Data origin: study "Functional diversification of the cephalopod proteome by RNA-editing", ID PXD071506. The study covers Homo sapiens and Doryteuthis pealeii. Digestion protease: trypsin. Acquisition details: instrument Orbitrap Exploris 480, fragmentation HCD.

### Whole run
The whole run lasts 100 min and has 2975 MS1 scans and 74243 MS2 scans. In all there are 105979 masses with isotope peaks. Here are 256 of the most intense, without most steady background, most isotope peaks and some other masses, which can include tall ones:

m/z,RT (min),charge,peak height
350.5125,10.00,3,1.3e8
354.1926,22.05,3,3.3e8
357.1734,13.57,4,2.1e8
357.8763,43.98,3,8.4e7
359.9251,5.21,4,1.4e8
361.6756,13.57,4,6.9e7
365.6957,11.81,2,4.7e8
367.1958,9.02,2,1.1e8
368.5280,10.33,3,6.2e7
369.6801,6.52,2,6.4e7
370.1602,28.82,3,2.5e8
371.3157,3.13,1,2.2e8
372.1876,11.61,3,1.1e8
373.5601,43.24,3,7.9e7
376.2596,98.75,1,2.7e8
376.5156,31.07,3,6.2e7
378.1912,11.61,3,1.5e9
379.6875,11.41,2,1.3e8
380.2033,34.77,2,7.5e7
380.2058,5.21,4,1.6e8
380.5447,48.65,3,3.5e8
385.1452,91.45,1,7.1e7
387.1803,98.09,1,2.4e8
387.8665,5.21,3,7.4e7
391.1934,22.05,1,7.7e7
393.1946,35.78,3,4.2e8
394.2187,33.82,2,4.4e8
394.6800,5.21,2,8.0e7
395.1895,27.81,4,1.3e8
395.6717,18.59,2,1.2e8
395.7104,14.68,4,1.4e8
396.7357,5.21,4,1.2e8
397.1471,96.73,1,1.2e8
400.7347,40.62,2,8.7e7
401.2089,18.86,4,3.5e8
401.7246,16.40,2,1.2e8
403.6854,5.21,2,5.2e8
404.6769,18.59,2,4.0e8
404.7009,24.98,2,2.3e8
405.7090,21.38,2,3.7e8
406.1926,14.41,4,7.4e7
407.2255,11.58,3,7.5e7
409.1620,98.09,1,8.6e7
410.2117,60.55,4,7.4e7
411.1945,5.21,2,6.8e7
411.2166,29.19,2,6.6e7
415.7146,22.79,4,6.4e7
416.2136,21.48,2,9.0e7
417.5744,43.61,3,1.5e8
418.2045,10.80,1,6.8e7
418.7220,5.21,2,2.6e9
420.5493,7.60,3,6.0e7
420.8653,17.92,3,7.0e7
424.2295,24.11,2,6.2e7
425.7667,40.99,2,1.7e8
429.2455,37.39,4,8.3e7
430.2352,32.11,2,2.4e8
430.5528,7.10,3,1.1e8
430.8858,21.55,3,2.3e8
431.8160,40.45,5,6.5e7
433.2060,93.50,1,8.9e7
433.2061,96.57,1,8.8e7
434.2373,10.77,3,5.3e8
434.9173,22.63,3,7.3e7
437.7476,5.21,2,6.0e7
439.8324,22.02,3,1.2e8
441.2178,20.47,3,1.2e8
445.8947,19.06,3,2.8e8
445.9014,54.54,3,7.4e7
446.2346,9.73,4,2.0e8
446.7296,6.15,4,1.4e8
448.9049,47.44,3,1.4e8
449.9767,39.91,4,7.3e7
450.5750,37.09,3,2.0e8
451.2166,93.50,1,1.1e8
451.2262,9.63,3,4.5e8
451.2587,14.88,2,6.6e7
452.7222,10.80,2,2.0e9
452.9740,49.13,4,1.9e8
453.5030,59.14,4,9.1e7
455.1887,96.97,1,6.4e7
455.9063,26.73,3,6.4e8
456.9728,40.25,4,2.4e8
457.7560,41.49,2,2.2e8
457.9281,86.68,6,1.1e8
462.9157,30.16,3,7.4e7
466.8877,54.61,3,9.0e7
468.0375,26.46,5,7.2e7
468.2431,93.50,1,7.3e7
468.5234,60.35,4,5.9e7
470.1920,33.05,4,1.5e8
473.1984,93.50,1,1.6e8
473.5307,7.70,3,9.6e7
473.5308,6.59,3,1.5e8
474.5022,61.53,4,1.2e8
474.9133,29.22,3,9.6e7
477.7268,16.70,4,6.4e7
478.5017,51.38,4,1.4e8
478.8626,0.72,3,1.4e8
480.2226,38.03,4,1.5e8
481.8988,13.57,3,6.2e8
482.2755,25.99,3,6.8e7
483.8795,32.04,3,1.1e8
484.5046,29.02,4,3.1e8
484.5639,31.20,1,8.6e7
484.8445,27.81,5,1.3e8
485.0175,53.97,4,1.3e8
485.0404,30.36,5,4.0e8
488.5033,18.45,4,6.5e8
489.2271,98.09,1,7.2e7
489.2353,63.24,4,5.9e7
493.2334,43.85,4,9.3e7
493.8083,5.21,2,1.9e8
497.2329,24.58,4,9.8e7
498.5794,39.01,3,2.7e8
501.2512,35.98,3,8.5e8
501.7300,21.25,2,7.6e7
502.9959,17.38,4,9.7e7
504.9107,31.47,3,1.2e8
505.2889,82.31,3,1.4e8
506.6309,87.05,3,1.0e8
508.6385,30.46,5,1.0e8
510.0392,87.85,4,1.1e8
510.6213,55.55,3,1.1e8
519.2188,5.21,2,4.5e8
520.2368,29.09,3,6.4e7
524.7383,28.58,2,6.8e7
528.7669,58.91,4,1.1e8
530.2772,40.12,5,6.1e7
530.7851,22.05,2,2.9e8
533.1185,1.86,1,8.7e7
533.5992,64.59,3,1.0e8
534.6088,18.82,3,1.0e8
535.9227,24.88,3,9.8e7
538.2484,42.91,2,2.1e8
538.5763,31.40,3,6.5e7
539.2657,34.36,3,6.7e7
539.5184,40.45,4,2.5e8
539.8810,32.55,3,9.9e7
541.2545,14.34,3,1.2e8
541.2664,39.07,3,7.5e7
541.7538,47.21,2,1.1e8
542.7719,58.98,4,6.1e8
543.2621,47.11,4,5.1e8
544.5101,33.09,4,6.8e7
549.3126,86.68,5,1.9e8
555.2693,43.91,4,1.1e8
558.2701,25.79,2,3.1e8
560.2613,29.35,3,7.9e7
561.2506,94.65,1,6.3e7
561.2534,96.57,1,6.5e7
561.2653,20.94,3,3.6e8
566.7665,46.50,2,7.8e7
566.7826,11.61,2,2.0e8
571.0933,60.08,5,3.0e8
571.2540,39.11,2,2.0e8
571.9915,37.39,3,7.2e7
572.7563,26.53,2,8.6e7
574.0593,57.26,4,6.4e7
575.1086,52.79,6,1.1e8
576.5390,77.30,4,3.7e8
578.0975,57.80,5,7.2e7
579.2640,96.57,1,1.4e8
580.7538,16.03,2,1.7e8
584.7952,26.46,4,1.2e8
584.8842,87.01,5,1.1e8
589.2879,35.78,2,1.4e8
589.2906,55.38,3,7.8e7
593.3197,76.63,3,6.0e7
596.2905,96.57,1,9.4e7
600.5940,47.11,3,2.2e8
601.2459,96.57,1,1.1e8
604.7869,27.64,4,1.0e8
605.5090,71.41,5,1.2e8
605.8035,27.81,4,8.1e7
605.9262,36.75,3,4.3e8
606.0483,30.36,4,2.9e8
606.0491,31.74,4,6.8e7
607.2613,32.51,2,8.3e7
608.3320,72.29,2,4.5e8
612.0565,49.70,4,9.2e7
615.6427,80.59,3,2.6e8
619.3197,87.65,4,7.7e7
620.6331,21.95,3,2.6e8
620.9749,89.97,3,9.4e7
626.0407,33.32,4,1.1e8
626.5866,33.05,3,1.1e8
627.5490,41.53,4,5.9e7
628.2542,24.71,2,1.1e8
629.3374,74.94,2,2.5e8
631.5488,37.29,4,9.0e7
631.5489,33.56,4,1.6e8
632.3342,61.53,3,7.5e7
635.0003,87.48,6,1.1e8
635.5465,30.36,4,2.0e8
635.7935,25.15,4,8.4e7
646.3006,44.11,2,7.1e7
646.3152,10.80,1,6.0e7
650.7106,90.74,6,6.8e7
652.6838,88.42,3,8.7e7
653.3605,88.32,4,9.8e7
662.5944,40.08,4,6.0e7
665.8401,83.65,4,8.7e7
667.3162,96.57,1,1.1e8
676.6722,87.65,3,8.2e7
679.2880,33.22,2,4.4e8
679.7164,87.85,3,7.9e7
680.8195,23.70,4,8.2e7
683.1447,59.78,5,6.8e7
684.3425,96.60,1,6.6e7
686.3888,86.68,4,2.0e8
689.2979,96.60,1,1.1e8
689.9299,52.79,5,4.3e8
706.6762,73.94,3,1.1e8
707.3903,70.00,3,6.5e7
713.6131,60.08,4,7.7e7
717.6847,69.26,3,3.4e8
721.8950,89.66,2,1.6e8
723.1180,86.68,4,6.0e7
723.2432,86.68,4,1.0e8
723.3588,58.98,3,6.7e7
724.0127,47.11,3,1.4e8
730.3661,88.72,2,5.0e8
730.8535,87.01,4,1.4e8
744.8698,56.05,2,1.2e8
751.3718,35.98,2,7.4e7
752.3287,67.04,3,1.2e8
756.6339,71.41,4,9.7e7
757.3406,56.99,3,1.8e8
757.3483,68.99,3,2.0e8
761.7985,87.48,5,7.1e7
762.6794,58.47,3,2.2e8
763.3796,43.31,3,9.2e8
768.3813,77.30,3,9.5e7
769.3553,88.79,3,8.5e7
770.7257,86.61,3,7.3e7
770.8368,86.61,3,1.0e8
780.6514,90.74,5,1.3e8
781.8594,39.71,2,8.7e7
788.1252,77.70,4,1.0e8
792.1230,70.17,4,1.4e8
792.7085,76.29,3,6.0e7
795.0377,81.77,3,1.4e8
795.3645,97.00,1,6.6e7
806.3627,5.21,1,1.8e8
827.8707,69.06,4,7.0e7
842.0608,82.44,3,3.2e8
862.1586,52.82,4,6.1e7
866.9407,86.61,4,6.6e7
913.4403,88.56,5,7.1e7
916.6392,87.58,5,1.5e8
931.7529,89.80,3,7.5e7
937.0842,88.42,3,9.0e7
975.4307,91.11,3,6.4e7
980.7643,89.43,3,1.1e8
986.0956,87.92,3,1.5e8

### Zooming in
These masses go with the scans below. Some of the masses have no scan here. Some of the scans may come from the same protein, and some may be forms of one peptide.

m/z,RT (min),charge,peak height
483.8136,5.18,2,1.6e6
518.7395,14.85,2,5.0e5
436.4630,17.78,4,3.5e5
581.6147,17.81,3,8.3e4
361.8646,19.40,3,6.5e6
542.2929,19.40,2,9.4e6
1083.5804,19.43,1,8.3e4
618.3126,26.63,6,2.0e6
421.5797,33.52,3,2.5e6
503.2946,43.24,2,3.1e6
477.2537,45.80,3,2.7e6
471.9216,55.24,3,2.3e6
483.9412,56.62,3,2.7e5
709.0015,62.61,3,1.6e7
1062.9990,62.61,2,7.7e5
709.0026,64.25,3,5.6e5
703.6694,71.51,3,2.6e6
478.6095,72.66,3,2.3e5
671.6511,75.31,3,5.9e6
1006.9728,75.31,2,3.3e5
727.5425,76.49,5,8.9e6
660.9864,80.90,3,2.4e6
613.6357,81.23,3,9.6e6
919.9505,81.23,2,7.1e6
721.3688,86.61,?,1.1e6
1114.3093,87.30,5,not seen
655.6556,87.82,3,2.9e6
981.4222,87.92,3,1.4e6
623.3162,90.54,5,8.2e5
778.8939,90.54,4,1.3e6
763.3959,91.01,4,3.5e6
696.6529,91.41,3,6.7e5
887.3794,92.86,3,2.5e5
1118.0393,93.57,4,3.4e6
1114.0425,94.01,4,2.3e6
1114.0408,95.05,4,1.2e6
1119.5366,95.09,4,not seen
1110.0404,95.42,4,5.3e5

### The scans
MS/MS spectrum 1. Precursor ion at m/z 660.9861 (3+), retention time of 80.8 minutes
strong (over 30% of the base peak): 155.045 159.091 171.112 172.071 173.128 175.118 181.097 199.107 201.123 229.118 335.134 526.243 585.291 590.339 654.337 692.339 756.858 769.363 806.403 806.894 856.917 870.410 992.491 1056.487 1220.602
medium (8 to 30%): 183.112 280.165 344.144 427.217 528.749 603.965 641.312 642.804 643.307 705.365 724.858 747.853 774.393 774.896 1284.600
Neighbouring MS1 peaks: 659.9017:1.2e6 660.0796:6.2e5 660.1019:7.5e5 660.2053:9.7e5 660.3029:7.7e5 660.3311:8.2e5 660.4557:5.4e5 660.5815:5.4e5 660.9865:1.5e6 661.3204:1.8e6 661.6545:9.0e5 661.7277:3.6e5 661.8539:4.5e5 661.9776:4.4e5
Potential peptides:
  GNPTVEVDLWTDKGM[Oxidation]FR (confidence 0.99)
Protein: Enolase (O02654, Doryteuthis pealeii)
Fragment annotation: internal PT-CO (171.112), y7 (870.410), internal PT (199.107), imm(W) (159.091), internal TV (201.123), internal PT-H2O (181.097), y8 (1056.487), y8-CH4SO (992.491), b2 (172.071), b2-NH3 (155.045), y5 (654.337), internal VE (229.118), y1 (175.118), internal TV-CO (173.128), y14++ (856.917), y10-CH4SO (1220.602), y11++ (692.339), y5-CH4SO (590.339), y4 (526.243), y6 (769.363), y9++ (585.291), internal PTVE (427.217), internal EVD (344.144), y15+++ (603.965), y10++ 13C (643.307), y10 (1284.600), y10++ (642.804), internal PTVEVD (641.312), y8++ (528.749), y6-CH4SO (705.365), internal TV-H2O (183.112)

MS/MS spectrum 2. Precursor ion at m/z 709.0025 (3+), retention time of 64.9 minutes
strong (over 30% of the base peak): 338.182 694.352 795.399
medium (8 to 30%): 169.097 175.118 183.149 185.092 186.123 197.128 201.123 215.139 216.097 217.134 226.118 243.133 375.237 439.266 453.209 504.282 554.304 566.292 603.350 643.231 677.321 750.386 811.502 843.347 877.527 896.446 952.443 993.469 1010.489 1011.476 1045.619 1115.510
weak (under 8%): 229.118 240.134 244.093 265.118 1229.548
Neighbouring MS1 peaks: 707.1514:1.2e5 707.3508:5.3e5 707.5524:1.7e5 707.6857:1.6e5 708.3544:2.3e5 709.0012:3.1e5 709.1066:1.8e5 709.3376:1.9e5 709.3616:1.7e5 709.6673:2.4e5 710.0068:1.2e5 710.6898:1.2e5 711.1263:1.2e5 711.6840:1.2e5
Potential peptides:
  KFVEVM[Oxidation]SDYNTTQIDYR (confidence 0.99)
Protein: Syntaxin (O46345, Doryteuthis pealeii)
Fragment annotation: y2 (338.182), y6 (795.399), y5 (694.352), y1 (175.118), y4 (566.292), b8 (952.443), b5 (603.350), y3 (453.209), y7 (896.446), b9 (1115.510), y8 (1010.489), internal VE-CO (201.123), y5-NH3 (677.321), b3 (375.237), y8-NH3 (993.469), internal NT (216.097), b4 (504.282), b6 (750.386), b10 (1229.548), internal VE (229.118)

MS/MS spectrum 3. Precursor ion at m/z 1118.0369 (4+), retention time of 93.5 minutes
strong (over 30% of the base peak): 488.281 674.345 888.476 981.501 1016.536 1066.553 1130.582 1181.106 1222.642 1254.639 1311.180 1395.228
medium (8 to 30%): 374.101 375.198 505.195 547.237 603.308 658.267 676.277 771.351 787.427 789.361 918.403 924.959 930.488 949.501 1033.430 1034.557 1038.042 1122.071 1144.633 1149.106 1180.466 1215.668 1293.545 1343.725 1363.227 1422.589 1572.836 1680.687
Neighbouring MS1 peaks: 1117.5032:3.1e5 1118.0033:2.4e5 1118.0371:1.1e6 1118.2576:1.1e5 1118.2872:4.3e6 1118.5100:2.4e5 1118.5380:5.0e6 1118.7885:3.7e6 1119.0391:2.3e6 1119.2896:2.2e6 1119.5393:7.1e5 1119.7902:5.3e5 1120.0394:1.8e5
Potential peptides:
  TTTNEELEDM[Oxidation]LESGNPAIFTQGIIM[Oxidation]ETQQAKQTLADIEAR (confidence 0.99)
Protein: Syntaxin (O46345, Doryteuthis pealeii)
Fragment annotation: y22++ (1254.639), y19++ (1066.553), y25++ (1395.228), y21++ (1181.106), y4 (488.281), y17++ (981.501), y23++ (1311.180), y6 (674.345), y22-CH4SO++ (1222.642), y9 (1016.536), y8 (888.476), y20++ (1130.582), y19-CH4SO++ (1034.557), y7 (787.427), y11 (1215.668), b5 (547.237), y5 (603.308), b10 (1180.466), b15 (1680.687), y25-CH4SO++ (1363.227), y3 (375.198), b6 (676.277), b9 (1033.430), y10 (1144.633), y16++ (924.959), b8 (918.403), b7 (789.361), y21-CH4SO++ (1149.106), internal LEDM[Oxidation] (505.195), b12 (1422.589), y25+++ (930.488), y12 (1343.725), y20-NH3++ (1122.071), y17-CH4SO++ (949.501), b7-H2O (771.351), y14 (1572.836), y18++ (1038.042), b6-H2O (658.267), b11 (1293.545)

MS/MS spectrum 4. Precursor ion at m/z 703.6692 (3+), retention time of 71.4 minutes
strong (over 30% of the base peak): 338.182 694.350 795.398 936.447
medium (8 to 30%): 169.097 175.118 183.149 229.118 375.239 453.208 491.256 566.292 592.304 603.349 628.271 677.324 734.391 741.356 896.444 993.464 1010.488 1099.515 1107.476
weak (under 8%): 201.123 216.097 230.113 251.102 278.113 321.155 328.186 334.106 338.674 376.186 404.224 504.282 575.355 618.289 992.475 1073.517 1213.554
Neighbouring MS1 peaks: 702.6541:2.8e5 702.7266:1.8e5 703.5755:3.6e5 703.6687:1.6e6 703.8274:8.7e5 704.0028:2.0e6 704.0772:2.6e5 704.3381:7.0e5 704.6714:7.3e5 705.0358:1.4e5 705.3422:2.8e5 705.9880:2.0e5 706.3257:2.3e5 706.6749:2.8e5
Relative to scan 2, the neutral mass is about 16.00 Da lighter. Recurring here: that scan's y1, y2, y3, y4, y5, y6, y7 and y8. Shifted by that mass: that scan's b6 to 734.391, b8 to 936.447, b9 to 1099.515, b10 to 1213.554.
Potential peptides:
  KFVEVMSDYNTTQIDYR (confidence 0.99)
Protein: Syntaxin (O46345, Doryteuthis pealeii)
Fragment annotation: y2 (338.182), y5 (694.350), y6 (795.398), b8 (936.447), b5 (603.349), y1 (175.118), y4 (566.292), y3 (453.208), y7 (896.444), y8 (1010.488), b6 (734.391), y8-NH3 (993.464), b9 (1099.515), y5-NH3 (677.324), internal VE (229.118), b3 (375.239), internal VE-CO (201.123), b4 (504.282), y8-H2O (992.475), internal YN (278.113), b10 (1213.554), internal MSD (334.106), y5-H2O++ (338.674), internal FVE (376.186), internal TQ (230.113), internal NT (216.097), internal VEV (328.186), a5 (575.355), y2-NH3 (321.155)

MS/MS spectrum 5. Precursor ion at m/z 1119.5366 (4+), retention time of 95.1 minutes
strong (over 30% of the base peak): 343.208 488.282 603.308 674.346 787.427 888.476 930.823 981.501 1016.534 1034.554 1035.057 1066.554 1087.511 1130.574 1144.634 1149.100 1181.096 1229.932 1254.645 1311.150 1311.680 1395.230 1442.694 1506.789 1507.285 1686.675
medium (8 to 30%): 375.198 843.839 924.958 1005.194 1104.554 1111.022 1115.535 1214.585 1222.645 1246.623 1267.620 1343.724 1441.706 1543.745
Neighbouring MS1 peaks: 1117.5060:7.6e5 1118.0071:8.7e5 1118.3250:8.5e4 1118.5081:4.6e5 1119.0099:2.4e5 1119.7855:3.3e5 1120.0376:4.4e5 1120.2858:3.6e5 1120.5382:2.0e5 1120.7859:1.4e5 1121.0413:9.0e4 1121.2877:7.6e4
Potential peptides:
  TTTNEELEDMLESGNPAIFTQGIIM[Oxidation]ETQQAKQTLADIEAR and a sodium ion in place of a proton (+21.982 Da), position not fixed by the fragments (confidence 0.40)
Protein: Syntaxin (O46345, Doryteuthis pealeii), if the peptide is right
Fragment annotation: y22++ (1254.645), y19++ (1066.554), y4 (488.282), b15 (1686.675), y17++ (981.501), y9 (1016.534), y21++ (1181.096), y8 (888.476), y19-CH4SO++ 13C (1035.057), y6 (674.346), y21-CH4SO++ (1149.100), y7 (787.427), y20++ (1130.574), y25++ (1395.230), y10 (1144.634), y5 (603.308), y19-CH4SO++ (1034.554), y16++ (924.958), y12 (1343.724), y22-CH4SO++ (1222.645), y3 (375.198)

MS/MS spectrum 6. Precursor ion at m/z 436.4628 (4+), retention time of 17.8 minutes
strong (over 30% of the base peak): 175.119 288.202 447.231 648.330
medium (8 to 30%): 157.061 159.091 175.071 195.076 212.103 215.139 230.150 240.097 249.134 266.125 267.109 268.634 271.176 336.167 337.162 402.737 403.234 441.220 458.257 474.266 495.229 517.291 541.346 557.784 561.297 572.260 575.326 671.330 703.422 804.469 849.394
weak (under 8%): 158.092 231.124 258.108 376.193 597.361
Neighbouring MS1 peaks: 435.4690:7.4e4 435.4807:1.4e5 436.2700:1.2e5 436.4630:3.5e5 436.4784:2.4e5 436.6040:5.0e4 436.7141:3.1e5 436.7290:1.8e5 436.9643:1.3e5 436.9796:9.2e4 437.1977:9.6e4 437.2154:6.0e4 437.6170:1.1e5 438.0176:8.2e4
Potential peptides:
  IEQEEHSNKSSADLR (confidence 0.99)
Protein: Syntaxin (O46345, Doryteuthis pealeii)
Fragment annotation: y2 (288.202), y6 (648.330), y1 (175.119), y5 (561.297), a2 (215.139), internal EQ-H2O (240.097), internal SS-H2O (157.061), y10++ (557.784), y2-NH3 (271.176), y4 (474.266), internal EH (267.109), y3 (403.234), internal SS (175.071), internal EQ (258.108), y1-NH3 (158.092)

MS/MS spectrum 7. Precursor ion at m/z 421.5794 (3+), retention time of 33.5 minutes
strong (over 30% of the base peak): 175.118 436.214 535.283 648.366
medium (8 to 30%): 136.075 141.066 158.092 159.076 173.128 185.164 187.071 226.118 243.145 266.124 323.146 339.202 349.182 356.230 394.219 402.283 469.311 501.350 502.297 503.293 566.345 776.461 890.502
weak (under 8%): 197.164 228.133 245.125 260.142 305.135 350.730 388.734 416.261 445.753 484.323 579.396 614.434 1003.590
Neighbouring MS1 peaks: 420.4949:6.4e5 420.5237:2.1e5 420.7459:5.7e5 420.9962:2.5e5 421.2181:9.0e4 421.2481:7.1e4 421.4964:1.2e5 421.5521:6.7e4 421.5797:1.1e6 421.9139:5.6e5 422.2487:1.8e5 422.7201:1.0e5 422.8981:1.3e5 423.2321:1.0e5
Potential peptides: none found

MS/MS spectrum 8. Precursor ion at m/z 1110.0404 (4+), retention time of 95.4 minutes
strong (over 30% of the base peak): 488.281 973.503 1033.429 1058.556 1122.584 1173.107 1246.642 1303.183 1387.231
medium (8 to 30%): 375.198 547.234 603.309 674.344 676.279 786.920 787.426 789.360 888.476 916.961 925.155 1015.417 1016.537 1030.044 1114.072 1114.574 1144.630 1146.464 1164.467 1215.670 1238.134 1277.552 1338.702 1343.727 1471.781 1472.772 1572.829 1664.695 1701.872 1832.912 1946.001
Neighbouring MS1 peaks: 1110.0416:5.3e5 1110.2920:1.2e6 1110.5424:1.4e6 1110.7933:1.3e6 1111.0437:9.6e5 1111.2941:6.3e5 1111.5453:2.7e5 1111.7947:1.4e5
Relative to scan 3, the neutral mass is about 31.99 Da lighter. Recurring here: scan 3's y6, y7, y8, y9, y10, y11, y12 and y14.
Potential peptides:
  TTTNEELEDMLESGNPAIFTQGIIMETQQAKQTLADIEAR (confidence 0.99)
Protein: Syntaxin (O46345, Doryteuthis pealeii)
Fragment annotation: y22++ (1246.642), y25++ (1387.231), y19++ (1058.556), y21++ (1173.107), y4 (488.281), b9 (1033.429), y17++ (973.503), y23++ (1303.183), y20++ (1122.584), y16++ (916.961), y9 (1016.537), b10 (1164.467), y6 (674.344), y16 (1832.912), y8 (888.476), y14 (1572.829), y11 (1215.670), y7 (787.426), y10 (1144.630), y5 (603.309), y20-NH3++ 13C (1114.574), y17 (1946.001), y12 (1343.727), y22-NH3++ (1238.134), y24++ (1338.702), b6 (676.279), y25+++ (925.155), b7 (789.360), b5 (547.234), y15 (1701.872), b11 (1277.552), y18++ (1030.044), y27++ (1472.772), y20-NH3++ (1114.072), b10-H2O (1146.464), y3 (375.198), y13 (1471.781), y14++ (786.920), b9-H2O (1015.417), b15 (1664.695)

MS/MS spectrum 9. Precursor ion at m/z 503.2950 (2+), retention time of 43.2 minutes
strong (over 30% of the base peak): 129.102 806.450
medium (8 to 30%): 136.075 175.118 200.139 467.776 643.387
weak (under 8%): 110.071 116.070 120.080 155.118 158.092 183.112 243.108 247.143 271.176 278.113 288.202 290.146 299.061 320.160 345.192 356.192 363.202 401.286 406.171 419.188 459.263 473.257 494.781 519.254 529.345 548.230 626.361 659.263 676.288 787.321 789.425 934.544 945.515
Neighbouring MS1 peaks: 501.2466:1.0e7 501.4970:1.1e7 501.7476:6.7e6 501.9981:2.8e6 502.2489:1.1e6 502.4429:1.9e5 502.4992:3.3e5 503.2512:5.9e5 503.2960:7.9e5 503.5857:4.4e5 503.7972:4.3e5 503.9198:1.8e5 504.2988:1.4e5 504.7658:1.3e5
Potential peptides:
  AKYNQILR (confidence 0.75)
  AKYNQLLR (confidence 0.25)
I/L variants: identical fragment masses.
Protein: Enolase (O02654, Doryteuthis pealeii) (or a close relative)
Fragment annotation (best match): y6 (806.450), y5 (643.387), y1 (175.118), b2 (200.139), y7++ (467.776), imm(Y) (136.075), y4 (529.345), b3 (363.202), y3 (401.286), y2 (288.202), b2-NH3 (183.112), internal YNQ (406.171), y6-NH3 (789.425), y7-NH3++ (459.263), y5-NH3 (626.361), b3-H2O (345.192), y1-NH3 (158.092), y2-NH3 (271.176), precursor-NH3++ (494.781), internal YN (278.113), internal YNQI (519.254), internal NQ (243.108), y7 (934.544), internal NQI (356.192)

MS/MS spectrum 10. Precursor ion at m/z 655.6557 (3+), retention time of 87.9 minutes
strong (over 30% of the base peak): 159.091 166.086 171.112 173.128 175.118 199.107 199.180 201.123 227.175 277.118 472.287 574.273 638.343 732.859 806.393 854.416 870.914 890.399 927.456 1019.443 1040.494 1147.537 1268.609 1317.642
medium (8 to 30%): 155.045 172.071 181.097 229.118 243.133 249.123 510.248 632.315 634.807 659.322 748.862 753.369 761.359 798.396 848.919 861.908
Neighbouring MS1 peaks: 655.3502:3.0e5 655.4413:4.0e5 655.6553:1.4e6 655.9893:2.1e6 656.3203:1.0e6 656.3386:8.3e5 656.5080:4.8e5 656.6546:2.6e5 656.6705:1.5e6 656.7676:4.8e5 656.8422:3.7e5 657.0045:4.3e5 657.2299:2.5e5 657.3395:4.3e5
Against scan 1, the neutral mass is about 15.99 Da lighter. Shared peaks include that scan's b2 and y1. Moved by the same mass: scan 1's y4 to 510.248, y5 to 638.343, y6 to 753.369, y7 to 854.416, y8 to 1040.494.
Potential peptides:
  GNPTVEVDLWTDKGMFR (confidence 0.99)
Protein: Enolase (O02654, Doryteuthis pealeii)
Fragment annotation: y1 (175.118), y7 (854.416), y8 (1040.494), y5 (638.343), imm(W) (159.091), y10 (1268.609), y12++ (748.862), y4 (510.248), y13++ (798.396), b2 (172.071), y6 (753.369), b2-NH3 (155.045), y10++ (634.807), y14++ (848.919)

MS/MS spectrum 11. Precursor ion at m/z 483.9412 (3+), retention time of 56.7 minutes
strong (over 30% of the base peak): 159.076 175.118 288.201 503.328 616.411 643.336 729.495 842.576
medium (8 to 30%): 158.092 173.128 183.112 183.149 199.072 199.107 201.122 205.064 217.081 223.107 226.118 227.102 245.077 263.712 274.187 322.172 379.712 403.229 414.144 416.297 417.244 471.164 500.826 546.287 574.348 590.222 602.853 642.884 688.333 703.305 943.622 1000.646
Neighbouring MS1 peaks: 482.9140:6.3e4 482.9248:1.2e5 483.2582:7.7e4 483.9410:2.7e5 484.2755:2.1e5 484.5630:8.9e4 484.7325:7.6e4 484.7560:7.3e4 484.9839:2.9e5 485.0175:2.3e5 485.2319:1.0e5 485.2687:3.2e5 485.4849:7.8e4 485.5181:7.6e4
Potential peptides:
  TGSGM[Oxidation]GTLLISKIR (confidence 0.50)
  TGSGM[Oxidation]GTLLLSKIR (confidence 0.50)
I/L variants: identical fragment masses.
Protein: Tubulin beta-4B chain (TUBB4B, P68371, Homo sapiens) (or a close relative)
Fragment annotation (best match): y4 (503.328), y1 (175.118), y5 (616.411), b2 (159.076), y6 (729.495), y7 (842.576), y2 (288.201), y9 (1000.646), y3 (416.297), b8-H2O (703.305), y9++ (500.826), internal IS (201.122), internal IS-CO (173.128), b7-H2O (590.222), internal IS-H2O (183.112), y11++ (602.853), y8 (943.622), internal GM[Oxidation] (205.064), y10++ (574.348), y1-NH3 (158.092)

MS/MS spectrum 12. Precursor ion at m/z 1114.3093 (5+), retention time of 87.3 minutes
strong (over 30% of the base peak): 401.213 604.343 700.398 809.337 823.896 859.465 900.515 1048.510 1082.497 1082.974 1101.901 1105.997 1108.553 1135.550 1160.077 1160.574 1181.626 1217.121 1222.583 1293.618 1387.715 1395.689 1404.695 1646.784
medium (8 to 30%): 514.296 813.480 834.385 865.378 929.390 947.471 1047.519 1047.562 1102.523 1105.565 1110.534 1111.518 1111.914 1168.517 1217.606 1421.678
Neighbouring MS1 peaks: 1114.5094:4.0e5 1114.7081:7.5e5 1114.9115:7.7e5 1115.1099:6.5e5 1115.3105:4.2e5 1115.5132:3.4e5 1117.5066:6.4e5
Potential peptides: none found

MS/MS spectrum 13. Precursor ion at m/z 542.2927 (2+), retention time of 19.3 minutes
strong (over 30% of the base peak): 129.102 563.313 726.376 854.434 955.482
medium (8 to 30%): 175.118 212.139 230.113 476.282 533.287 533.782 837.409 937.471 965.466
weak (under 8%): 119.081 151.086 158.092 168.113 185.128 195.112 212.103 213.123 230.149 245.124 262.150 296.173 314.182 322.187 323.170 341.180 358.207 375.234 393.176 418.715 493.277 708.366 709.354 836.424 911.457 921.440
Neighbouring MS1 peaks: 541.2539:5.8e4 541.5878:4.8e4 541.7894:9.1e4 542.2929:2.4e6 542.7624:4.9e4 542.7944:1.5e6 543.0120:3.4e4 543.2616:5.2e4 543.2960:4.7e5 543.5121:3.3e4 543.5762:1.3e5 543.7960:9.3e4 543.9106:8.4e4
Potential peptides:
  KTQYSTISR (confidence 0.99)
Protein: Syntaxin (O46345, Doryteuthis pealeii)
Fragment annotation: y8 (955.482), y7 (854.434), y6 (726.376), y5 (563.313), y8-H2O (937.471), y1 (175.118), precursor-NH3++ (533.782), y7-NH3 (837.409), precursor-H2O++ (533.287), b2-H2O (212.139), internal TQ (230.113), y4 (476.282), b2 (230.149), y7-H2O++ (418.715), y2 (262.150), y7-H2O (836.424), y2-NH3 (245.124), y3 (375.234), b3 (358.207), b2-NH3 (213.123), y1-NH3 (158.092), y6-H2O (708.366), b6 (709.354), internal TQY (393.176), b3-NH3 (341.180), internal TQ-H2O (212.103)

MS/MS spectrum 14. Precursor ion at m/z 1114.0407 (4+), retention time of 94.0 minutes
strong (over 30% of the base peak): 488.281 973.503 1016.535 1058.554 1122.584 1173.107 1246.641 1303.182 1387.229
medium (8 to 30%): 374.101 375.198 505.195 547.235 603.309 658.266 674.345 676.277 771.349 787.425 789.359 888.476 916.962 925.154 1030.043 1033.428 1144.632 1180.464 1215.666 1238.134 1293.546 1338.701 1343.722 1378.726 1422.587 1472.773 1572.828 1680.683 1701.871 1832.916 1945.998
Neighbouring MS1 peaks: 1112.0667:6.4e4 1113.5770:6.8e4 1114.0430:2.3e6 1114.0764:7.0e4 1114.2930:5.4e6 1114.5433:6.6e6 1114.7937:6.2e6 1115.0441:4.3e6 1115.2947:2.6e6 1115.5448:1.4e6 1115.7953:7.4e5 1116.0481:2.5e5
Relative to scan 3, this peptide measures about 15.98 Da lighter. Shared peaks include scan 3's y6, y7, y8, y9, y10, y11, y12 and y14. Shifted by that mass, divided by the ion's charge: that scan's y16++ to 916.962, y17++ to 973.503, y18++ to 1030.043, y19++ to 1058.554, y20++ to 1122.584.
Potential peptides:
  TTTNEELEDM[Oxidation]LESGNPAIFTQGIIMETQQAKQTLADIEAR (confidence 0.99)
Protein: Syntaxin (O46345, Doryteuthis pealeii)
Fragment annotation: y22++ (1246.641), y25++ (1387.229), y19++ (1058.554), y21++ (1173.107), y4 (488.281), y17++ (973.503), y23++ (1303.182), y9 (1016.535), y20++ (1122.584), y6 (674.345), y16++ (916.962), y14 (1572.828), y16 (1832.916), y8 (888.476), y11 (1215.666), y7 (787.425), y10 (1144.632), b10 (1180.464), y17 (1945.998), b5 (547.235), b6 (676.277), y5 (603.309), y15 (1701.871), b9 (1033.428), y22-NH3++ (1238.134), b7 (789.359), y12 (1343.722), b15 (1680.683), y3 (375.198), y18++ (1030.043), internal LEDM[Oxidation] (505.195), b12 (1422.587), y25+++ (925.154), y24++ (1338.701), y25-NH3++ (1378.726), b7-H2O (771.349), b6-H2O (658.266), b11 (1293.546)

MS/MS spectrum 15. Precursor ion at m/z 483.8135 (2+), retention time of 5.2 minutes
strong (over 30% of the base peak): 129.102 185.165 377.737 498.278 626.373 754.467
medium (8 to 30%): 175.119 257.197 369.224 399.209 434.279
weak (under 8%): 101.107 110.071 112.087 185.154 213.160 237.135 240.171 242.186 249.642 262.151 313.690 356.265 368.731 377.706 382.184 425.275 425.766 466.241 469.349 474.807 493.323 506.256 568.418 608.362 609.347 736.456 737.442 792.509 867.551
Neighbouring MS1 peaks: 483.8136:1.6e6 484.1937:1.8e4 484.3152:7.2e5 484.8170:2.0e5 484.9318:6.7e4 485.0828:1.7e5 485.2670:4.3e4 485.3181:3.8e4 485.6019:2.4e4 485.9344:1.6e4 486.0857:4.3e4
Potential peptides:
  VIKKVHSR (confidence 0.99)
Protein: Enolase (O02654, Doryteuthis pealeii)
Fragment annotation: y5 (626.373), y6 (754.467), y6++ (377.737), a2 (185.165), y4 (498.278), y3 (399.209), y7++ (434.279), y1 (175.119), y6-NH3++ (369.224), internal KK (257.197), y5++ (313.690), internal IK (242.186), y2 (262.151), b2 (213.160), y7 (867.551), y5-NH3 (609.347), y6-NH3 (737.442), b5 (568.418), y3-NH3 (382.184), y6-H2O++ (368.731), b4 (469.349), y5-H2O (608.362), imm(H) (110.071), internal KKVH (493.323), y6-H2O (736.456), y7-H2O++ (425.275), y7-NH3++ (425.766), precursor-H2O++ (474.807), internal VH (237.135), imm(K) (101.107), y4++ (249.642), internal KKV (356.265), imm(R-NH3) (112.087), b7 (792.509)

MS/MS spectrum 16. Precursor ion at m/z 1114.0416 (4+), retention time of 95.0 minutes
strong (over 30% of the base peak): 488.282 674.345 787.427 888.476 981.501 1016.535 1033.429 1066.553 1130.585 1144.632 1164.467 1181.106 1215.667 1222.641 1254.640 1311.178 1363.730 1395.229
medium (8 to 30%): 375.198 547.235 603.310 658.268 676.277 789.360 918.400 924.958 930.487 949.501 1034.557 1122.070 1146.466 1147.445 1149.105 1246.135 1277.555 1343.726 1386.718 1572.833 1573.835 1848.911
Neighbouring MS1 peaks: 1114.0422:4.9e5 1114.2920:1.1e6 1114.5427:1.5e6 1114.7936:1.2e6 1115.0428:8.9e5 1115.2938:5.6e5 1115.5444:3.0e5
Same precursor as scan 14. A modification may sit on another residue here, which would move the fragments between the two sites. The peaks in common include that scan's y6, y7, y8, y9, y10, y11, y12 and y14.
Potential peptides:
  TTTNEELEDMLESGNPAIFTQGIIM[Oxidation]ETQQAKQTLADIEAR (confidence 0.99)
Protein: Syntaxin (O46345, Doryteuthis pealeii)
Fragment annotation: y22++ (1254.640), y19++ (1066.553), y4 (488.282), y21++ (1181.106), y25++ (1395.229), b9 (1033.429), y17++ (981.501), y9 (1016.535), y23++ (1311.178), y6 (674.345), y8 (888.476), b10 (1164.467), y11 (1215.667), y7 (787.427), y22-CH4SO++ (1222.641), y10 (1144.632), y20++ (1130.585), b5 (547.235), b6 (676.277), y3 (375.198), y19-CH4SO++ (1034.557), y5 (603.310), y16++ (924.958), b7 (789.360), y17-CH4SO++ (949.501), b8 (918.400), y12 (1343.726), y21-CH4SO++ (1149.105), y20-NH3++ (1122.070), b10-H2O (1146.466), y14 13C (1573.835), y22-NH3++ (1246.135), y25+++ (930.487), b6-H2O (658.268), b10-NH3 (1147.445), b11 (1277.555), y25-NH3++ (1386.718), y16 (1848.911), y14 (1572.833)

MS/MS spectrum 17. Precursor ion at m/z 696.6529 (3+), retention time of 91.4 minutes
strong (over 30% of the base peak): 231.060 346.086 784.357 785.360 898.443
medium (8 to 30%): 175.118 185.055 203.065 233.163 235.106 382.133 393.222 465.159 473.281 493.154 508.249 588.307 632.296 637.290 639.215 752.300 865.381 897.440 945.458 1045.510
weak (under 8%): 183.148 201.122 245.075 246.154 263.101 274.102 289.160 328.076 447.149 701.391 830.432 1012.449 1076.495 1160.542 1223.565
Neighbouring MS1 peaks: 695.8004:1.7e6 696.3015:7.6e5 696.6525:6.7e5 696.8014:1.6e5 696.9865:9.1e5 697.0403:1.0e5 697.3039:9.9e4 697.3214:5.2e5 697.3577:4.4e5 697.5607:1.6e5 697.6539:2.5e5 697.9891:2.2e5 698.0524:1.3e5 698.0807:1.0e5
Potential peptides:
  DHQ[Deamidated]PC[Carbamidomethyl]IIFMDEIDAIGGR (confidence 0.95)
Protein: 26S proteasome regulatory subunit 10B (PSMC6, P62333, Homo sapiens)
Fragment annotation: y1 (175.118), y6 (588.307), y9 (945.458), b7 (865.381), b6 (752.300), y5 (473.281), b5 (639.215), b3 (382.133), y7 (701.391), y10 (1076.495), y3 (289.160), y8 (830.432), b8 (1012.449), y11 (1223.565)

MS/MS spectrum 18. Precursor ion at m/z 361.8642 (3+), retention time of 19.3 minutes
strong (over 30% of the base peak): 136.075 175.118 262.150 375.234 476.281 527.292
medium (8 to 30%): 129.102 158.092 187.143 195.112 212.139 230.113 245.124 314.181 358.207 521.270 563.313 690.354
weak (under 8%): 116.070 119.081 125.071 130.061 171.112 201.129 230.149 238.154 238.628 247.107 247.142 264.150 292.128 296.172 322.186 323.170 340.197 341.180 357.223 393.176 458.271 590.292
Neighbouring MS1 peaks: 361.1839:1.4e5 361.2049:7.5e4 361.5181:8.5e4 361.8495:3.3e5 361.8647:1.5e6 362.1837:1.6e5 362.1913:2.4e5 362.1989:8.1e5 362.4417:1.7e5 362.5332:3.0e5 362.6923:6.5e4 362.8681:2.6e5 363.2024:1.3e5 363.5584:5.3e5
The same neutral mass as scan 13, in a different charge state and at about the same time. Shared peaks include that scan's b2, b3, y1, y2, y3, y4 and y5.
Potential peptides:
  KTQYSTISR (confidence 0.99)
Protein: Syntaxin (O46345, Doryteuthis pealeii)
Fragment annotation: imm(Y) (136.075), y2 (262.150), y3 (375.234), y4 (476.281), y1 (175.118), internal TQ (230.113), b3 (358.207), y2-NH3 (245.124), y5 (563.313), b2-H2O (212.139), y1-NH3 (158.092), b4 (521.270), b3-NH3 (341.180), b2 (230.149), internal TQY (393.176), b3-H2O (340.197), y4-H2O (458.271), internal QY (292.128), y3-H2O (357.223), b5-H2O (590.292)

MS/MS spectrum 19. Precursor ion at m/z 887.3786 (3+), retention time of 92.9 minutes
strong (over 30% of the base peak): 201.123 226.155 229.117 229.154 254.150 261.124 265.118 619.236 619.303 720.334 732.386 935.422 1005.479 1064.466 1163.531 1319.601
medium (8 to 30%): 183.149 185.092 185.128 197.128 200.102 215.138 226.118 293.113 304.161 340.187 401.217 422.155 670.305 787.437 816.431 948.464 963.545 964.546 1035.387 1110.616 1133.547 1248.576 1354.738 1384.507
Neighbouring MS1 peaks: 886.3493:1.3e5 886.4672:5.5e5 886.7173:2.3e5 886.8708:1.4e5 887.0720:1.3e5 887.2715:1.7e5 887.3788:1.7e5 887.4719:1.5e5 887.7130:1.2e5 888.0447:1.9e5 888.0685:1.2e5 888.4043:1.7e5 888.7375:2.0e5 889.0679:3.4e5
Potential peptides:
  ELHDM[Oxidation]FMDMAM[Oxidation]LVESQGEMIDR (confidence 0.45)
  ELHDMFM[Oxidation]DMAM[Oxidation]LVESQGEMIDR (confidence 0.30)
  ELHDM[Oxidation]FMDM[Oxidation]AMLVESQGEMIDR (confidence 0.05)
These differ only in where the modification sits.
Protein: Syntaxin (O46345, Doryteuthis pealeii)
Fragment annotation (best match): y9 (1064.466), y8 (935.422), y10 (1163.531), y6 (720.334), b10++ (619.236), b8 (1035.387), a2 (215.138), b11 (1384.507)

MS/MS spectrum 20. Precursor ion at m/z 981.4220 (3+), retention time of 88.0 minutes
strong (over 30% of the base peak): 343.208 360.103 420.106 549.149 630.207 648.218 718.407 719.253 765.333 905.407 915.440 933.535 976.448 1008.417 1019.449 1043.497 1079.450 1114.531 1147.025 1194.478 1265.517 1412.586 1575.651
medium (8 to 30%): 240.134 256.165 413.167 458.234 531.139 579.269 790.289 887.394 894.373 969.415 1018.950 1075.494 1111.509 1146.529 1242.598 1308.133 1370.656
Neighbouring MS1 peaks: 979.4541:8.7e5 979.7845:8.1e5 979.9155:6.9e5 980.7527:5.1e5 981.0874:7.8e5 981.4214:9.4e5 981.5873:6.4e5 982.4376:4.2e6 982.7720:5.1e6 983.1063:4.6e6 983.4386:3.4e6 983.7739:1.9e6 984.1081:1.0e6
Potential peptides:
  [Acetyl]-M[Oxidation]DDDIAALVVDNGSGM[Oxidation]C[Carbamidomethyl]KAGFAGDDAPR (confidence 0.90)
Protein: Actin, cytoplasmic 1 (ACTB, P60709, Homo sapiens)
Fragment annotation: y3 (343.208), b5 (648.218), b3 (420.106), b6 (719.253), y10 (976.448), b5-H2O (630.207), y9 (905.407), y4 (458.234), b7 (790.289), internal IAA (256.165), y9-H2O (887.394)

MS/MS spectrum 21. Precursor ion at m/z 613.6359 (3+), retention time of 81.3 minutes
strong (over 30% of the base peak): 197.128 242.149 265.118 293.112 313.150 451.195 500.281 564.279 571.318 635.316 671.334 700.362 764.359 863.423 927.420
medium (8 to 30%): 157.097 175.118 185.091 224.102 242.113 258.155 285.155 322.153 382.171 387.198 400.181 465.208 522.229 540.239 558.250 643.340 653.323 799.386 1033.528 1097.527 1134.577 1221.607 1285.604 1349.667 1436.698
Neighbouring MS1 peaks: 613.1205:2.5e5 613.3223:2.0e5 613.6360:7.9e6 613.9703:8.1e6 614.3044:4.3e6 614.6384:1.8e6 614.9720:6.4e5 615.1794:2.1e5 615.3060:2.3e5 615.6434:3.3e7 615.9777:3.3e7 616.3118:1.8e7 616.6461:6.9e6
Potential peptides:
  AAVPSGASTGIYEALEM[Oxidation]R (confidence 0.99)
Protein: Enolase (O02654, Doryteuthis pealeii)
Fragment annotation: y5 (635.316), y7-CH4SO (863.423), y5-CH4SO (571.318), y6 (764.359), y7 (927.420), y6-CH4SO (700.362), y4 (564.279), y3 (451.195), internal PSGA (313.150), y4-CH4SO (500.281), b3 (242.149), y2-CH4SO (258.155), y9-CH4SO (1033.528), internal PSG (242.113), y3-CH4SO (387.198), y2 (322.153), y1 (175.118), b10 (799.386), y11-CH4SO (1221.607), y9 (1097.527), internal PSGAS (400.181), y10-CH4SO (1134.577), y11 (1285.604), internal PSG-H2O (224.102), y13-CH4SO (1349.667), y14-CH4SO (1436.698)

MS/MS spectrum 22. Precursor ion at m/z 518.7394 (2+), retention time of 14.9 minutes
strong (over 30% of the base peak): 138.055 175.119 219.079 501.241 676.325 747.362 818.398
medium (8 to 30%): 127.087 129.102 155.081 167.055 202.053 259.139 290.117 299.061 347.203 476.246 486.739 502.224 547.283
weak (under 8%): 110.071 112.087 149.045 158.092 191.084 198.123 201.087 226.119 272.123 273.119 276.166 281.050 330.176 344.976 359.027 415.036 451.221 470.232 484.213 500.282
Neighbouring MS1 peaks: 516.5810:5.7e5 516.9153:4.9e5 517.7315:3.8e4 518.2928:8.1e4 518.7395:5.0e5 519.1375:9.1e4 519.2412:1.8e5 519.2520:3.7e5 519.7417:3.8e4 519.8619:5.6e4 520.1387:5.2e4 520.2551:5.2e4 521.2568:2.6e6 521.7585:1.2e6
Potential peptides:
  SMAAEAEATR (confidence 0.99)
Protein: Stomatin-like protein 3 (STOML3, Q8TAV4, Homo sapiens)
Fragment annotation: y8 (818.398), y1 (175.119), b2 (219.079), y7 (747.362), y6 (676.325), b3 (290.117), y5 (547.283), y3 (347.203), y4 (476.246), y2-NH3 (259.139), imm(R-NH3) (112.087), y1-NH3 (158.092), y2 (276.166), a2 (191.084), internal AAE (272.123), y3-NH3 (330.176), internal AE (201.087)

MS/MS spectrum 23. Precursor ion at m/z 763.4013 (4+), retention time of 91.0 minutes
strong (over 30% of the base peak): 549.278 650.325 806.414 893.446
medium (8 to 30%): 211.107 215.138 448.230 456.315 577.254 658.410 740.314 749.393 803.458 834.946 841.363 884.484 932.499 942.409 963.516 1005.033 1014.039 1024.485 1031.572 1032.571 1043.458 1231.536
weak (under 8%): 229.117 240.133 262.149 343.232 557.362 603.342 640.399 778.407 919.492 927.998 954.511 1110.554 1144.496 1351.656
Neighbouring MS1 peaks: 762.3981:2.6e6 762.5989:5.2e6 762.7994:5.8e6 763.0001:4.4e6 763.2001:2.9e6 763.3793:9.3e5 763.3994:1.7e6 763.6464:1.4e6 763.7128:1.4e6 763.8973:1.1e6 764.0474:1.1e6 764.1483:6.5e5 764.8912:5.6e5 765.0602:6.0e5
Potential peptides:
  TLKLTTPTYGDLNHLVSATMSGVTTC[Carbamidomethyl]LR (confidence 0.90)
Protein: Tubulin beta-4B chain (TUBB4B, P68371, Homo sapiens) (or a close relative)
Fragment annotation: y5 (650.325), y8 (893.446), y7 (806.414), y4 (549.278), y6 (749.393), b19-H2O++ (1005.033), b4 (456.315), b6 (658.410), b16++ (884.484), y3 (448.230), y9 (1024.485), b15++ (834.946), b19++ (1014.039), b18++ (963.516), b2 (215.138), b3 (343.232), b14++ (778.407), b5 (557.362), b17-NH3++ (919.492), b6-H2O (640.399), internal DL (229.117), b18-H2O++ (954.511), b17++ (927.998)

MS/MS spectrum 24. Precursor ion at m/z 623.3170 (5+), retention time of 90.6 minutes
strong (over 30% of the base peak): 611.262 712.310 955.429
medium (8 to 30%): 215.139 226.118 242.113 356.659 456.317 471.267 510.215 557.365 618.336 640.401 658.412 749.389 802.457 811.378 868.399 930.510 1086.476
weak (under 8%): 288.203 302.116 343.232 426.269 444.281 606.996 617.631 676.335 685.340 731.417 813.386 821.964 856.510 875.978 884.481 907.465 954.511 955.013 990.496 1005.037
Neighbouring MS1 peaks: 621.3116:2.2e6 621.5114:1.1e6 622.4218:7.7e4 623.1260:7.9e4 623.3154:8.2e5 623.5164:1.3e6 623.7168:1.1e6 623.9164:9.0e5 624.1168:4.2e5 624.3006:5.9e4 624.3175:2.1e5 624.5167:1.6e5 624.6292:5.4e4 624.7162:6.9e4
Compared with scan 23, this peptide measures about 61.97 Da heavier. Shared peaks include scan 23's b2, b3, b4, b5, b6 and b16++. Moved by the same mass: that scan's y3 to 510.215, y4 to 611.262, y5 to 712.310, y6 to 811.378, y7 to 868.399.
Potential peptides:
  TLKLTTPTYGDLNHLVSATMSGVTTC[Cysteinyl]LR (confidence 0.90)
Protein: Tubulin beta-4B chain (TUBB4B, P68371, Homo sapiens) (or a close relative)
Fragment annotation: y5 (712.310), y4 (611.262), y8 (955.429), y7 (868.399), b6 (658.412), y3 (510.215), b6-H2O (640.401), b2 (215.139), y6 (811.378), y5++ (356.659), y9 (1086.476), b5 (557.365), b4 (456.317), b18-NH3++ (955.013), internal KLTT (444.281), y2 (288.203), b19-H2O++ (1005.037), b3 (343.232), b18-H2O++ (954.511), b16++ (884.481), b16-NH3++ (875.978), b8 (856.510)

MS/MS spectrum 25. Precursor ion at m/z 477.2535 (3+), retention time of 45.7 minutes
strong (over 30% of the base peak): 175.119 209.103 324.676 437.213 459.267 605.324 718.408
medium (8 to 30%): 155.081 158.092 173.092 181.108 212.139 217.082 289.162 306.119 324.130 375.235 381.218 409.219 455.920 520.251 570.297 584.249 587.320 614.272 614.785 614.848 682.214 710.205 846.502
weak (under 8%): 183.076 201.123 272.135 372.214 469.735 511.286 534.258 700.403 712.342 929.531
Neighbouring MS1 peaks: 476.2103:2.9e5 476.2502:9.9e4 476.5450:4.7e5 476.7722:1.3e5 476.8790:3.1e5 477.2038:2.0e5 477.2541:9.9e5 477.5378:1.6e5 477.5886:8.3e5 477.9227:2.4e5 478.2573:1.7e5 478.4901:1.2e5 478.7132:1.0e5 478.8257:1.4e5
Potential peptides:
  HADIM[Oxidation]KLETSIR (confidence 0.99)
Protein: Syntaxin (O46345, Doryteuthis pealeii)
Fragment annotation: y5 (605.324), y6 (718.408), y1 (175.119), b4 (437.213), b2 (209.103), y5-H2O (587.320), precursor-CH4SO+++ (455.920), b3 (324.130), b5 (584.249), y7 (846.502), b5-CH4SO (520.251), a2 (181.108), a4 (409.219), b3-H2O (306.119), y3 (375.235), y1-NH3 (158.092), internal SI (201.123), b6 (712.342), y6-H2O (700.403)

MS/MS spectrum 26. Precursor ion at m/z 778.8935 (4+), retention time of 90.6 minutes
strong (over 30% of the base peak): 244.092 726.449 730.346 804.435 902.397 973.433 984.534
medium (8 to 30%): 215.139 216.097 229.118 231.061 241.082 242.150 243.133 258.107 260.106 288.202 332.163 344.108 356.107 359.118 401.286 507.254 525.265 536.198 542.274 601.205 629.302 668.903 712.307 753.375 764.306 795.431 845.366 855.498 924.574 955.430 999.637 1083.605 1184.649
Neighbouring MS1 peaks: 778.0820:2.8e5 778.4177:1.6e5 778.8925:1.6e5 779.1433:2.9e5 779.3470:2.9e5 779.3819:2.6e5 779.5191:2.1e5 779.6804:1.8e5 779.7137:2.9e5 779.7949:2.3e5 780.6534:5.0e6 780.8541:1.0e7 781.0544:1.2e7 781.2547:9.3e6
The same neutral mass and time as scan 24, whose b2, y2, y5 and y8 are here too. So it is probably the same peptide, though this scan can't settle it alone.
Potential peptides: not identified

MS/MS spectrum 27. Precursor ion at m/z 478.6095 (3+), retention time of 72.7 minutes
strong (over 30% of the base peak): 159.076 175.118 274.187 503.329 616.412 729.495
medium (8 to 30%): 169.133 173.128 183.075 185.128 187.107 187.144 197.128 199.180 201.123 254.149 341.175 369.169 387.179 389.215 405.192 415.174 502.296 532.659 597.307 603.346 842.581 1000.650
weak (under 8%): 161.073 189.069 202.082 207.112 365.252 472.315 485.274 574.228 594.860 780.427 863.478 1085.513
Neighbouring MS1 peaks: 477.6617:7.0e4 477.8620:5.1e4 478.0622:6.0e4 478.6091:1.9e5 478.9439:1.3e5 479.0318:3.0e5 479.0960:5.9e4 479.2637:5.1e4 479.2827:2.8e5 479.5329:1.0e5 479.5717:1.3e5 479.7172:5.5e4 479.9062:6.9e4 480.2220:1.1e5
Potential peptides:
  TGSGMGTLLISKIR (confidence 0.50)
  TGSGMGTLLLSKIR (confidence 0.50)
I/L variants: identical fragment masses.
Protein: Tubulin beta-4B chain (TUBB4B, P68371, Homo sapiens) (or a close relative)
Fragment annotation (best match): y1 (175.118), y4 (503.329), y5 (616.412), y6 (729.495), b2 (159.076), internal IS (201.123), y9 (1000.650), y7 (842.581), internal IS-CO (173.128), internal GM (189.069), y8++ (472.315), internal GM-CO (161.073), y6++ (365.252), internal GSG (202.082), y11++ (594.860), b7-H2O (574.228)

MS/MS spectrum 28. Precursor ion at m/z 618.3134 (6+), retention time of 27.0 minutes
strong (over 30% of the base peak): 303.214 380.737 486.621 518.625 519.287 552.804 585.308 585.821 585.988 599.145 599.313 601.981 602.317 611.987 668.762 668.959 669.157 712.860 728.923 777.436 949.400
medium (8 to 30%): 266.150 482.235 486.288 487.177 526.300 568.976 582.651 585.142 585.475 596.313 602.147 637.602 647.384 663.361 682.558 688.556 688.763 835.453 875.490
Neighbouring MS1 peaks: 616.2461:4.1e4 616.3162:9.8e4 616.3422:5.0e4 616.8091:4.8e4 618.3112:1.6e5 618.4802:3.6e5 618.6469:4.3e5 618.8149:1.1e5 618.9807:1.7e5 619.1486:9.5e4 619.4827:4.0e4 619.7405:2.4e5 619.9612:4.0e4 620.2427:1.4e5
Potential peptides: not identified

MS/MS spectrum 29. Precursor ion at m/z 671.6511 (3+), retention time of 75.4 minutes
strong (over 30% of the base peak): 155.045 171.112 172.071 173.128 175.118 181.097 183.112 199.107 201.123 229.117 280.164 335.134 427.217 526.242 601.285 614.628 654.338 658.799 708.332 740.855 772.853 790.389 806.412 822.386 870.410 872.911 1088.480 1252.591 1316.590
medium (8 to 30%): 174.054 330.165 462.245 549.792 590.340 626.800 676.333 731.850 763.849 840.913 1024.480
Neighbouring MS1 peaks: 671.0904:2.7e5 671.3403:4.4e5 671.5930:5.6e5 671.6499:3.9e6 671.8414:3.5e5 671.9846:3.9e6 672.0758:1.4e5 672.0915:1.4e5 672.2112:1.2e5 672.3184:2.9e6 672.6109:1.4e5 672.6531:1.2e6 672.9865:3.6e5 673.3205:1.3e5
Relative to scan 1, this peptide measures about 32.00 Da heavier. The peaks in common include scan 1's b2, y1, y4, y5 and y7. Shifted by that mass, divided by the ion's charge: scan 1's y8 to 1088.480, y9++ to 601.285, y10 to 1316.590, y10++ to 658.799, y11++ to 708.332.
Potential peptides:
  GNPTVEVDLW[Dioxidation]TDKGM[Oxidation]FR (confidence 0.90)
Protein: Enolase (O02654, Doryteuthis pealeii)
Fragment annotation: internal PT-CO (171.112), internal PT (199.107), internal PT-H2O (181.097), internal TV (201.123), y13++ (822.386), internal VE (229.117), y11++ (708.332), b2 (172.071), b2-NH3 (155.045), y10++ (658.799), y14++ (872.911), y10-CH4SO (1252.591), internal TV-CO (173.128), y10 (1316.590), y9++ (601.285), y7 (870.410), y4 (526.242), y5 (654.338), y8 (1088.480), y13-CH4SO++ (790.389), y1 (175.118), internal PTVE (427.217), y15+++ (614.628), y7-CH4SO (806.412), internal TV-H2O (183.112), y8-CH4SO (1024.480), internal TVE (330.165), y5-CH4SO (590.340), y10-CH4SO++ (626.800), y4-CH4SO (462.245), y11-CH4SO++ (676.333), y14-CH4SO++ (840.913)

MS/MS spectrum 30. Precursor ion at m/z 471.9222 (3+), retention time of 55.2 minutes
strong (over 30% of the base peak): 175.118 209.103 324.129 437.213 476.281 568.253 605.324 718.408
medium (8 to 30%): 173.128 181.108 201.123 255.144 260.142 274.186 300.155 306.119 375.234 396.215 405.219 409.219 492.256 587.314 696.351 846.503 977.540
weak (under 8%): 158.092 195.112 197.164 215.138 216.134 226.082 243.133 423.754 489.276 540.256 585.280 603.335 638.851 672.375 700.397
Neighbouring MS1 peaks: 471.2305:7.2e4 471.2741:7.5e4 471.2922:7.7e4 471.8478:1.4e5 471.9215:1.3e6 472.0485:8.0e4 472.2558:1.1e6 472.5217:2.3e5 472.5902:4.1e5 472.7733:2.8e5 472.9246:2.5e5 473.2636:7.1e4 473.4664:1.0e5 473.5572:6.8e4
Against scan 25, this peptide measures about 15.99 Da lighter. The peaks in common include scan 25's b2, b3, b4, y1, y3, y5, y6 and y7. Shifted by that mass: that scan's b5 to 568.253, b6 to 696.351.
Potential peptides:
  HADIMKLETSIR (confidence 0.99)
Protein: Syntaxin (O46345, Doryteuthis pealeii)
Fragment annotation: y5 (605.324), y6 (718.408), y4 (476.281), b4 (437.213), b5 (568.253), b3 (324.129), y1 (175.118), b2 (209.103), y7 (846.503), a2 (181.108), a4 (409.219), y5-H2O (587.314), b3-H2O (306.119), y3 (375.234), internal SI (201.123), b7++ (405.219), b7-H2O++ (396.215), y8 (977.540), internal SI-CO (173.128), b6 (696.351), internal ADI (300.155), internal MK (260.142), internal LE-CO (215.138), y1-NH3 (158.092), a5 (540.256), y7++ (423.754), y6-H2O (700.397), internal LE (243.133), y10++ (603.335), y11++ (638.851), y8++ (489.276)

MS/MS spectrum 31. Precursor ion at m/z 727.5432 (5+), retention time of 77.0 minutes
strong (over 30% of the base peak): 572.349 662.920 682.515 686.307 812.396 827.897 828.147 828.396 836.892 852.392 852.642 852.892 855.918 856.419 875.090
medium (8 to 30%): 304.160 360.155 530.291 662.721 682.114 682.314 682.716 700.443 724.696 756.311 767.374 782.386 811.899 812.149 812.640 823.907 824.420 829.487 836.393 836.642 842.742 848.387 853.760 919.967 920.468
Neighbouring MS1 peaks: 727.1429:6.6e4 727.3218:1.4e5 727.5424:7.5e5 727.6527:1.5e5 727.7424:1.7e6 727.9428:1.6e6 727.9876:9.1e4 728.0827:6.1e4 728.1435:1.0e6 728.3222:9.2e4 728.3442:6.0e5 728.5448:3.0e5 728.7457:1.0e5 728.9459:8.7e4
Potential peptides: no confident match

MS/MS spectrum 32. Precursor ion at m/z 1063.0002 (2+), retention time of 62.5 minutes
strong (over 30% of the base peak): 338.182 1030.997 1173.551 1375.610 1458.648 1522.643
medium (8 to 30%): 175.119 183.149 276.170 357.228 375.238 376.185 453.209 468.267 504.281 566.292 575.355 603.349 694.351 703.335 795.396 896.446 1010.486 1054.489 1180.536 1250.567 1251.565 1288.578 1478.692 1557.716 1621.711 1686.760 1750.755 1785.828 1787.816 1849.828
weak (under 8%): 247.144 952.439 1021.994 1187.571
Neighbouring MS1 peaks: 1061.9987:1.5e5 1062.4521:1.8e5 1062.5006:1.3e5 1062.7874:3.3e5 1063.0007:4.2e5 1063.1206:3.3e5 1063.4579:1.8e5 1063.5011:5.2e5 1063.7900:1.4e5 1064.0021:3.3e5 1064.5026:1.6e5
Same neutral mass as scan 2, in a different charge state, but 2 min earlier. The peaks in common include that scan's y1, y2, y3, y4, y5, y6, y7 and y8.
Potential peptides:
  KFVEVM[Oxidation]SDYNTTQIDYR (confidence 0.99)
Protein: Syntaxin (O46345, Doryteuthis pealeii)
Fragment annotation: y2 (338.182), precursor-CH4SO++ (1030.997), y11 (1375.610), y12-CH4SO (1458.648), y9 (1173.551), y12 (1522.643), y1 (175.119), y13-CH4SO (1557.716), b5 (603.349), y14 (1750.755), y10 (1288.578), y13 (1621.711), y14-CH4SO (1686.760), b3 (375.238), y8 (1010.486), y3 (453.209), b4 (504.281), a5 (575.355), y6 (795.396), precursor-NH3++ (1054.489), b15 (1787.816), b2 (276.170), y7 (896.446), y15-CH4SO (1785.828), internal FVE (376.185), b3-H2O (357.228), y15 (1849.828), y5 (694.351), y4 (566.292), b8 (952.439), internal FV (247.144)

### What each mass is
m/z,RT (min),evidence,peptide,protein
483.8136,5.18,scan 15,VIKKVHSR,Enolase (O02654)
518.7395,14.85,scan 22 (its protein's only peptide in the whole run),SMAAEAEATR,STOML3 (rests on one peptide)
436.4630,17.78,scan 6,IEQEEHSNKSSADLR,Syntaxin (O46345)
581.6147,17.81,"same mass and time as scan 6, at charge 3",IEQEEHSNKSSADLR,Syntaxin (O46345)
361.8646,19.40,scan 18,KTQYSTISR,Syntaxin (O46345)
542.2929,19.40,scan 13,KTQYSTISR,Syntaxin (O46345)
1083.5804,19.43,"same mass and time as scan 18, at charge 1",KTQYSTISR,Syntaxin (O46345)
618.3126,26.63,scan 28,unlabelled,-
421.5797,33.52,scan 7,unlabelled,-
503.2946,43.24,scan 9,AKYNQILR (I or L uncertain),Enolase (O02654) (or a close relative)
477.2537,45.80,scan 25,HADIM[Oxidation]KLETSIR,Syntaxin (O46345)
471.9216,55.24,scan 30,HADIMKLETSIR,Syntaxin (O46345)
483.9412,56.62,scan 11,TGSGM[Oxidation]GTLLISKIR (I or L uncertain),TUBB4B (or a close relative)
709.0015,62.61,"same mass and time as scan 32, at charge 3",KFVEVM[Oxidation]SDYNTTQIDYR,Syntaxin (O46345)
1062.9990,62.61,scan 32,KFVEVM[Oxidation]SDYNTTQIDYR,Syntaxin (O46345)
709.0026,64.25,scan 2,KFVEVM[Oxidation]SDYNTTQIDYR,Syntaxin (O46345)
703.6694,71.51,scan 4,KFVEVMSDYNTTQIDYR,Syntaxin (O46345)
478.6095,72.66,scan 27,TGSGMGTLLISKIR (I or L uncertain),TUBB4B (or a close relative)
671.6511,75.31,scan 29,GNPTVEVDLW[Dioxidation]TDKGM[Oxidation]FR,Enolase (O02654)
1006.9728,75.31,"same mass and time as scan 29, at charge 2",GNPTVEVDLW[Dioxidation]TDKGM[Oxidation]FR,Enolase (O02654)
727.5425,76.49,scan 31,unlabelled,-
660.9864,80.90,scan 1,GNPTVEVDLWTDKGM[Oxidation]FR,Enolase (O02654)
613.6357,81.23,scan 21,AAVPSGASTGIYEALEM[Oxidation]R,Enolase (O02654)
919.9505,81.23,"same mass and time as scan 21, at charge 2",AAVPSGASTGIYEALEM[Oxidation]R,Enolase (O02654)
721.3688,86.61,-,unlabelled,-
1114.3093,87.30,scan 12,unlabelled,-
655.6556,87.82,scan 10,GNPTVEVDLWTDKGMFR,Enolase (O02654)
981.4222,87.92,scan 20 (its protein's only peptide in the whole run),[Acetyl]-M[Oxidation]DDDIAALVVDNGSGM[Oxidation]C[Carbamidomethyl]KAGFAGDDAPR,ACTB (rests on one peptide)
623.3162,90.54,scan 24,TLKLTTPTYGDLNHLVSATMSGVTTC[Cysteinyl]LR,TUBB4B (or a close relative)
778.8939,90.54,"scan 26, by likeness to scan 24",TLKLTTPTYGDLNHLVSATMSGVTTC[Cysteinyl]LR,TUBB4B (or a close relative)
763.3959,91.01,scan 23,TLKLTTPTYGDLNHLVSATMSGVTTC[Carbamidomethyl]LR,TUBB4B (or a close relative)
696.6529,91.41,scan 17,DHQ[Deamidated]PC[Carbamidomethyl]IIFMDEIDAIGGR,PSMC6
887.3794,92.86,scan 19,ELHDM[Oxidation]FMDMAM[Oxidation]LVESQGEMIDR (site uncertain),Syntaxin (O46345)
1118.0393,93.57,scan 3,TTTNEELEDM[Oxidation]LESGNPAIFTQGIIM[Oxidation]ETQQAKQTLADIEAR,Syntaxin (O46345)
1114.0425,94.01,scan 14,TTTNEELEDM[Oxidation]LESGNPAIFTQGIIMETQQAKQTLADIEAR,Syntaxin (O46345)
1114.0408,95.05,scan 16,TTTNEELEDMLESGNPAIFTQGIIM[Oxidation]ETQQAKQTLADIEAR,Syntaxin (O46345)
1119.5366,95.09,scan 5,TTTNEELEDMLESGNPAIFTQGIIM[Oxidation]ETQQAKQTLADIEAR with a sodium ion in place of a proton (+21.982 Da); the site is not settled (only a guess),"Syntaxin (O46345), if the peptide is right"
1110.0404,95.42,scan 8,TTTNEELEDMLESGNPAIFTQGIIMETQQAKQTLADIEAR,Syntaxin (O46345)

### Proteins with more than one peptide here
- Scans 1, 9, 10, 15, 21 and 29: 4 peptides of Enolase (O02654, Doryteuthis pealeii). These scans cover residues 2-9, 16-50 and 406-413 of its 434 residues. 1 of the peptides could also come from a close relative.
- Scans 2, 3, 4, 6, 8, 13, 14, 16, 18, 19, 25, 30 and 32: 6 peptides of Syntaxin (O46345, Doryteuthis pealeii). These scans cover residues 103-117, 120-145 and 162-235 of its 292 residues. Scan 5 may belong here too.
- Scans 11, 23, 24 and 27: 2 peptides of Tubulin beta-4B chain (TUBB4B, P68371, Homo sapiens). These scans cover residues 143-156 and 214-241 of its 445 residues. Each could also come from a close relative.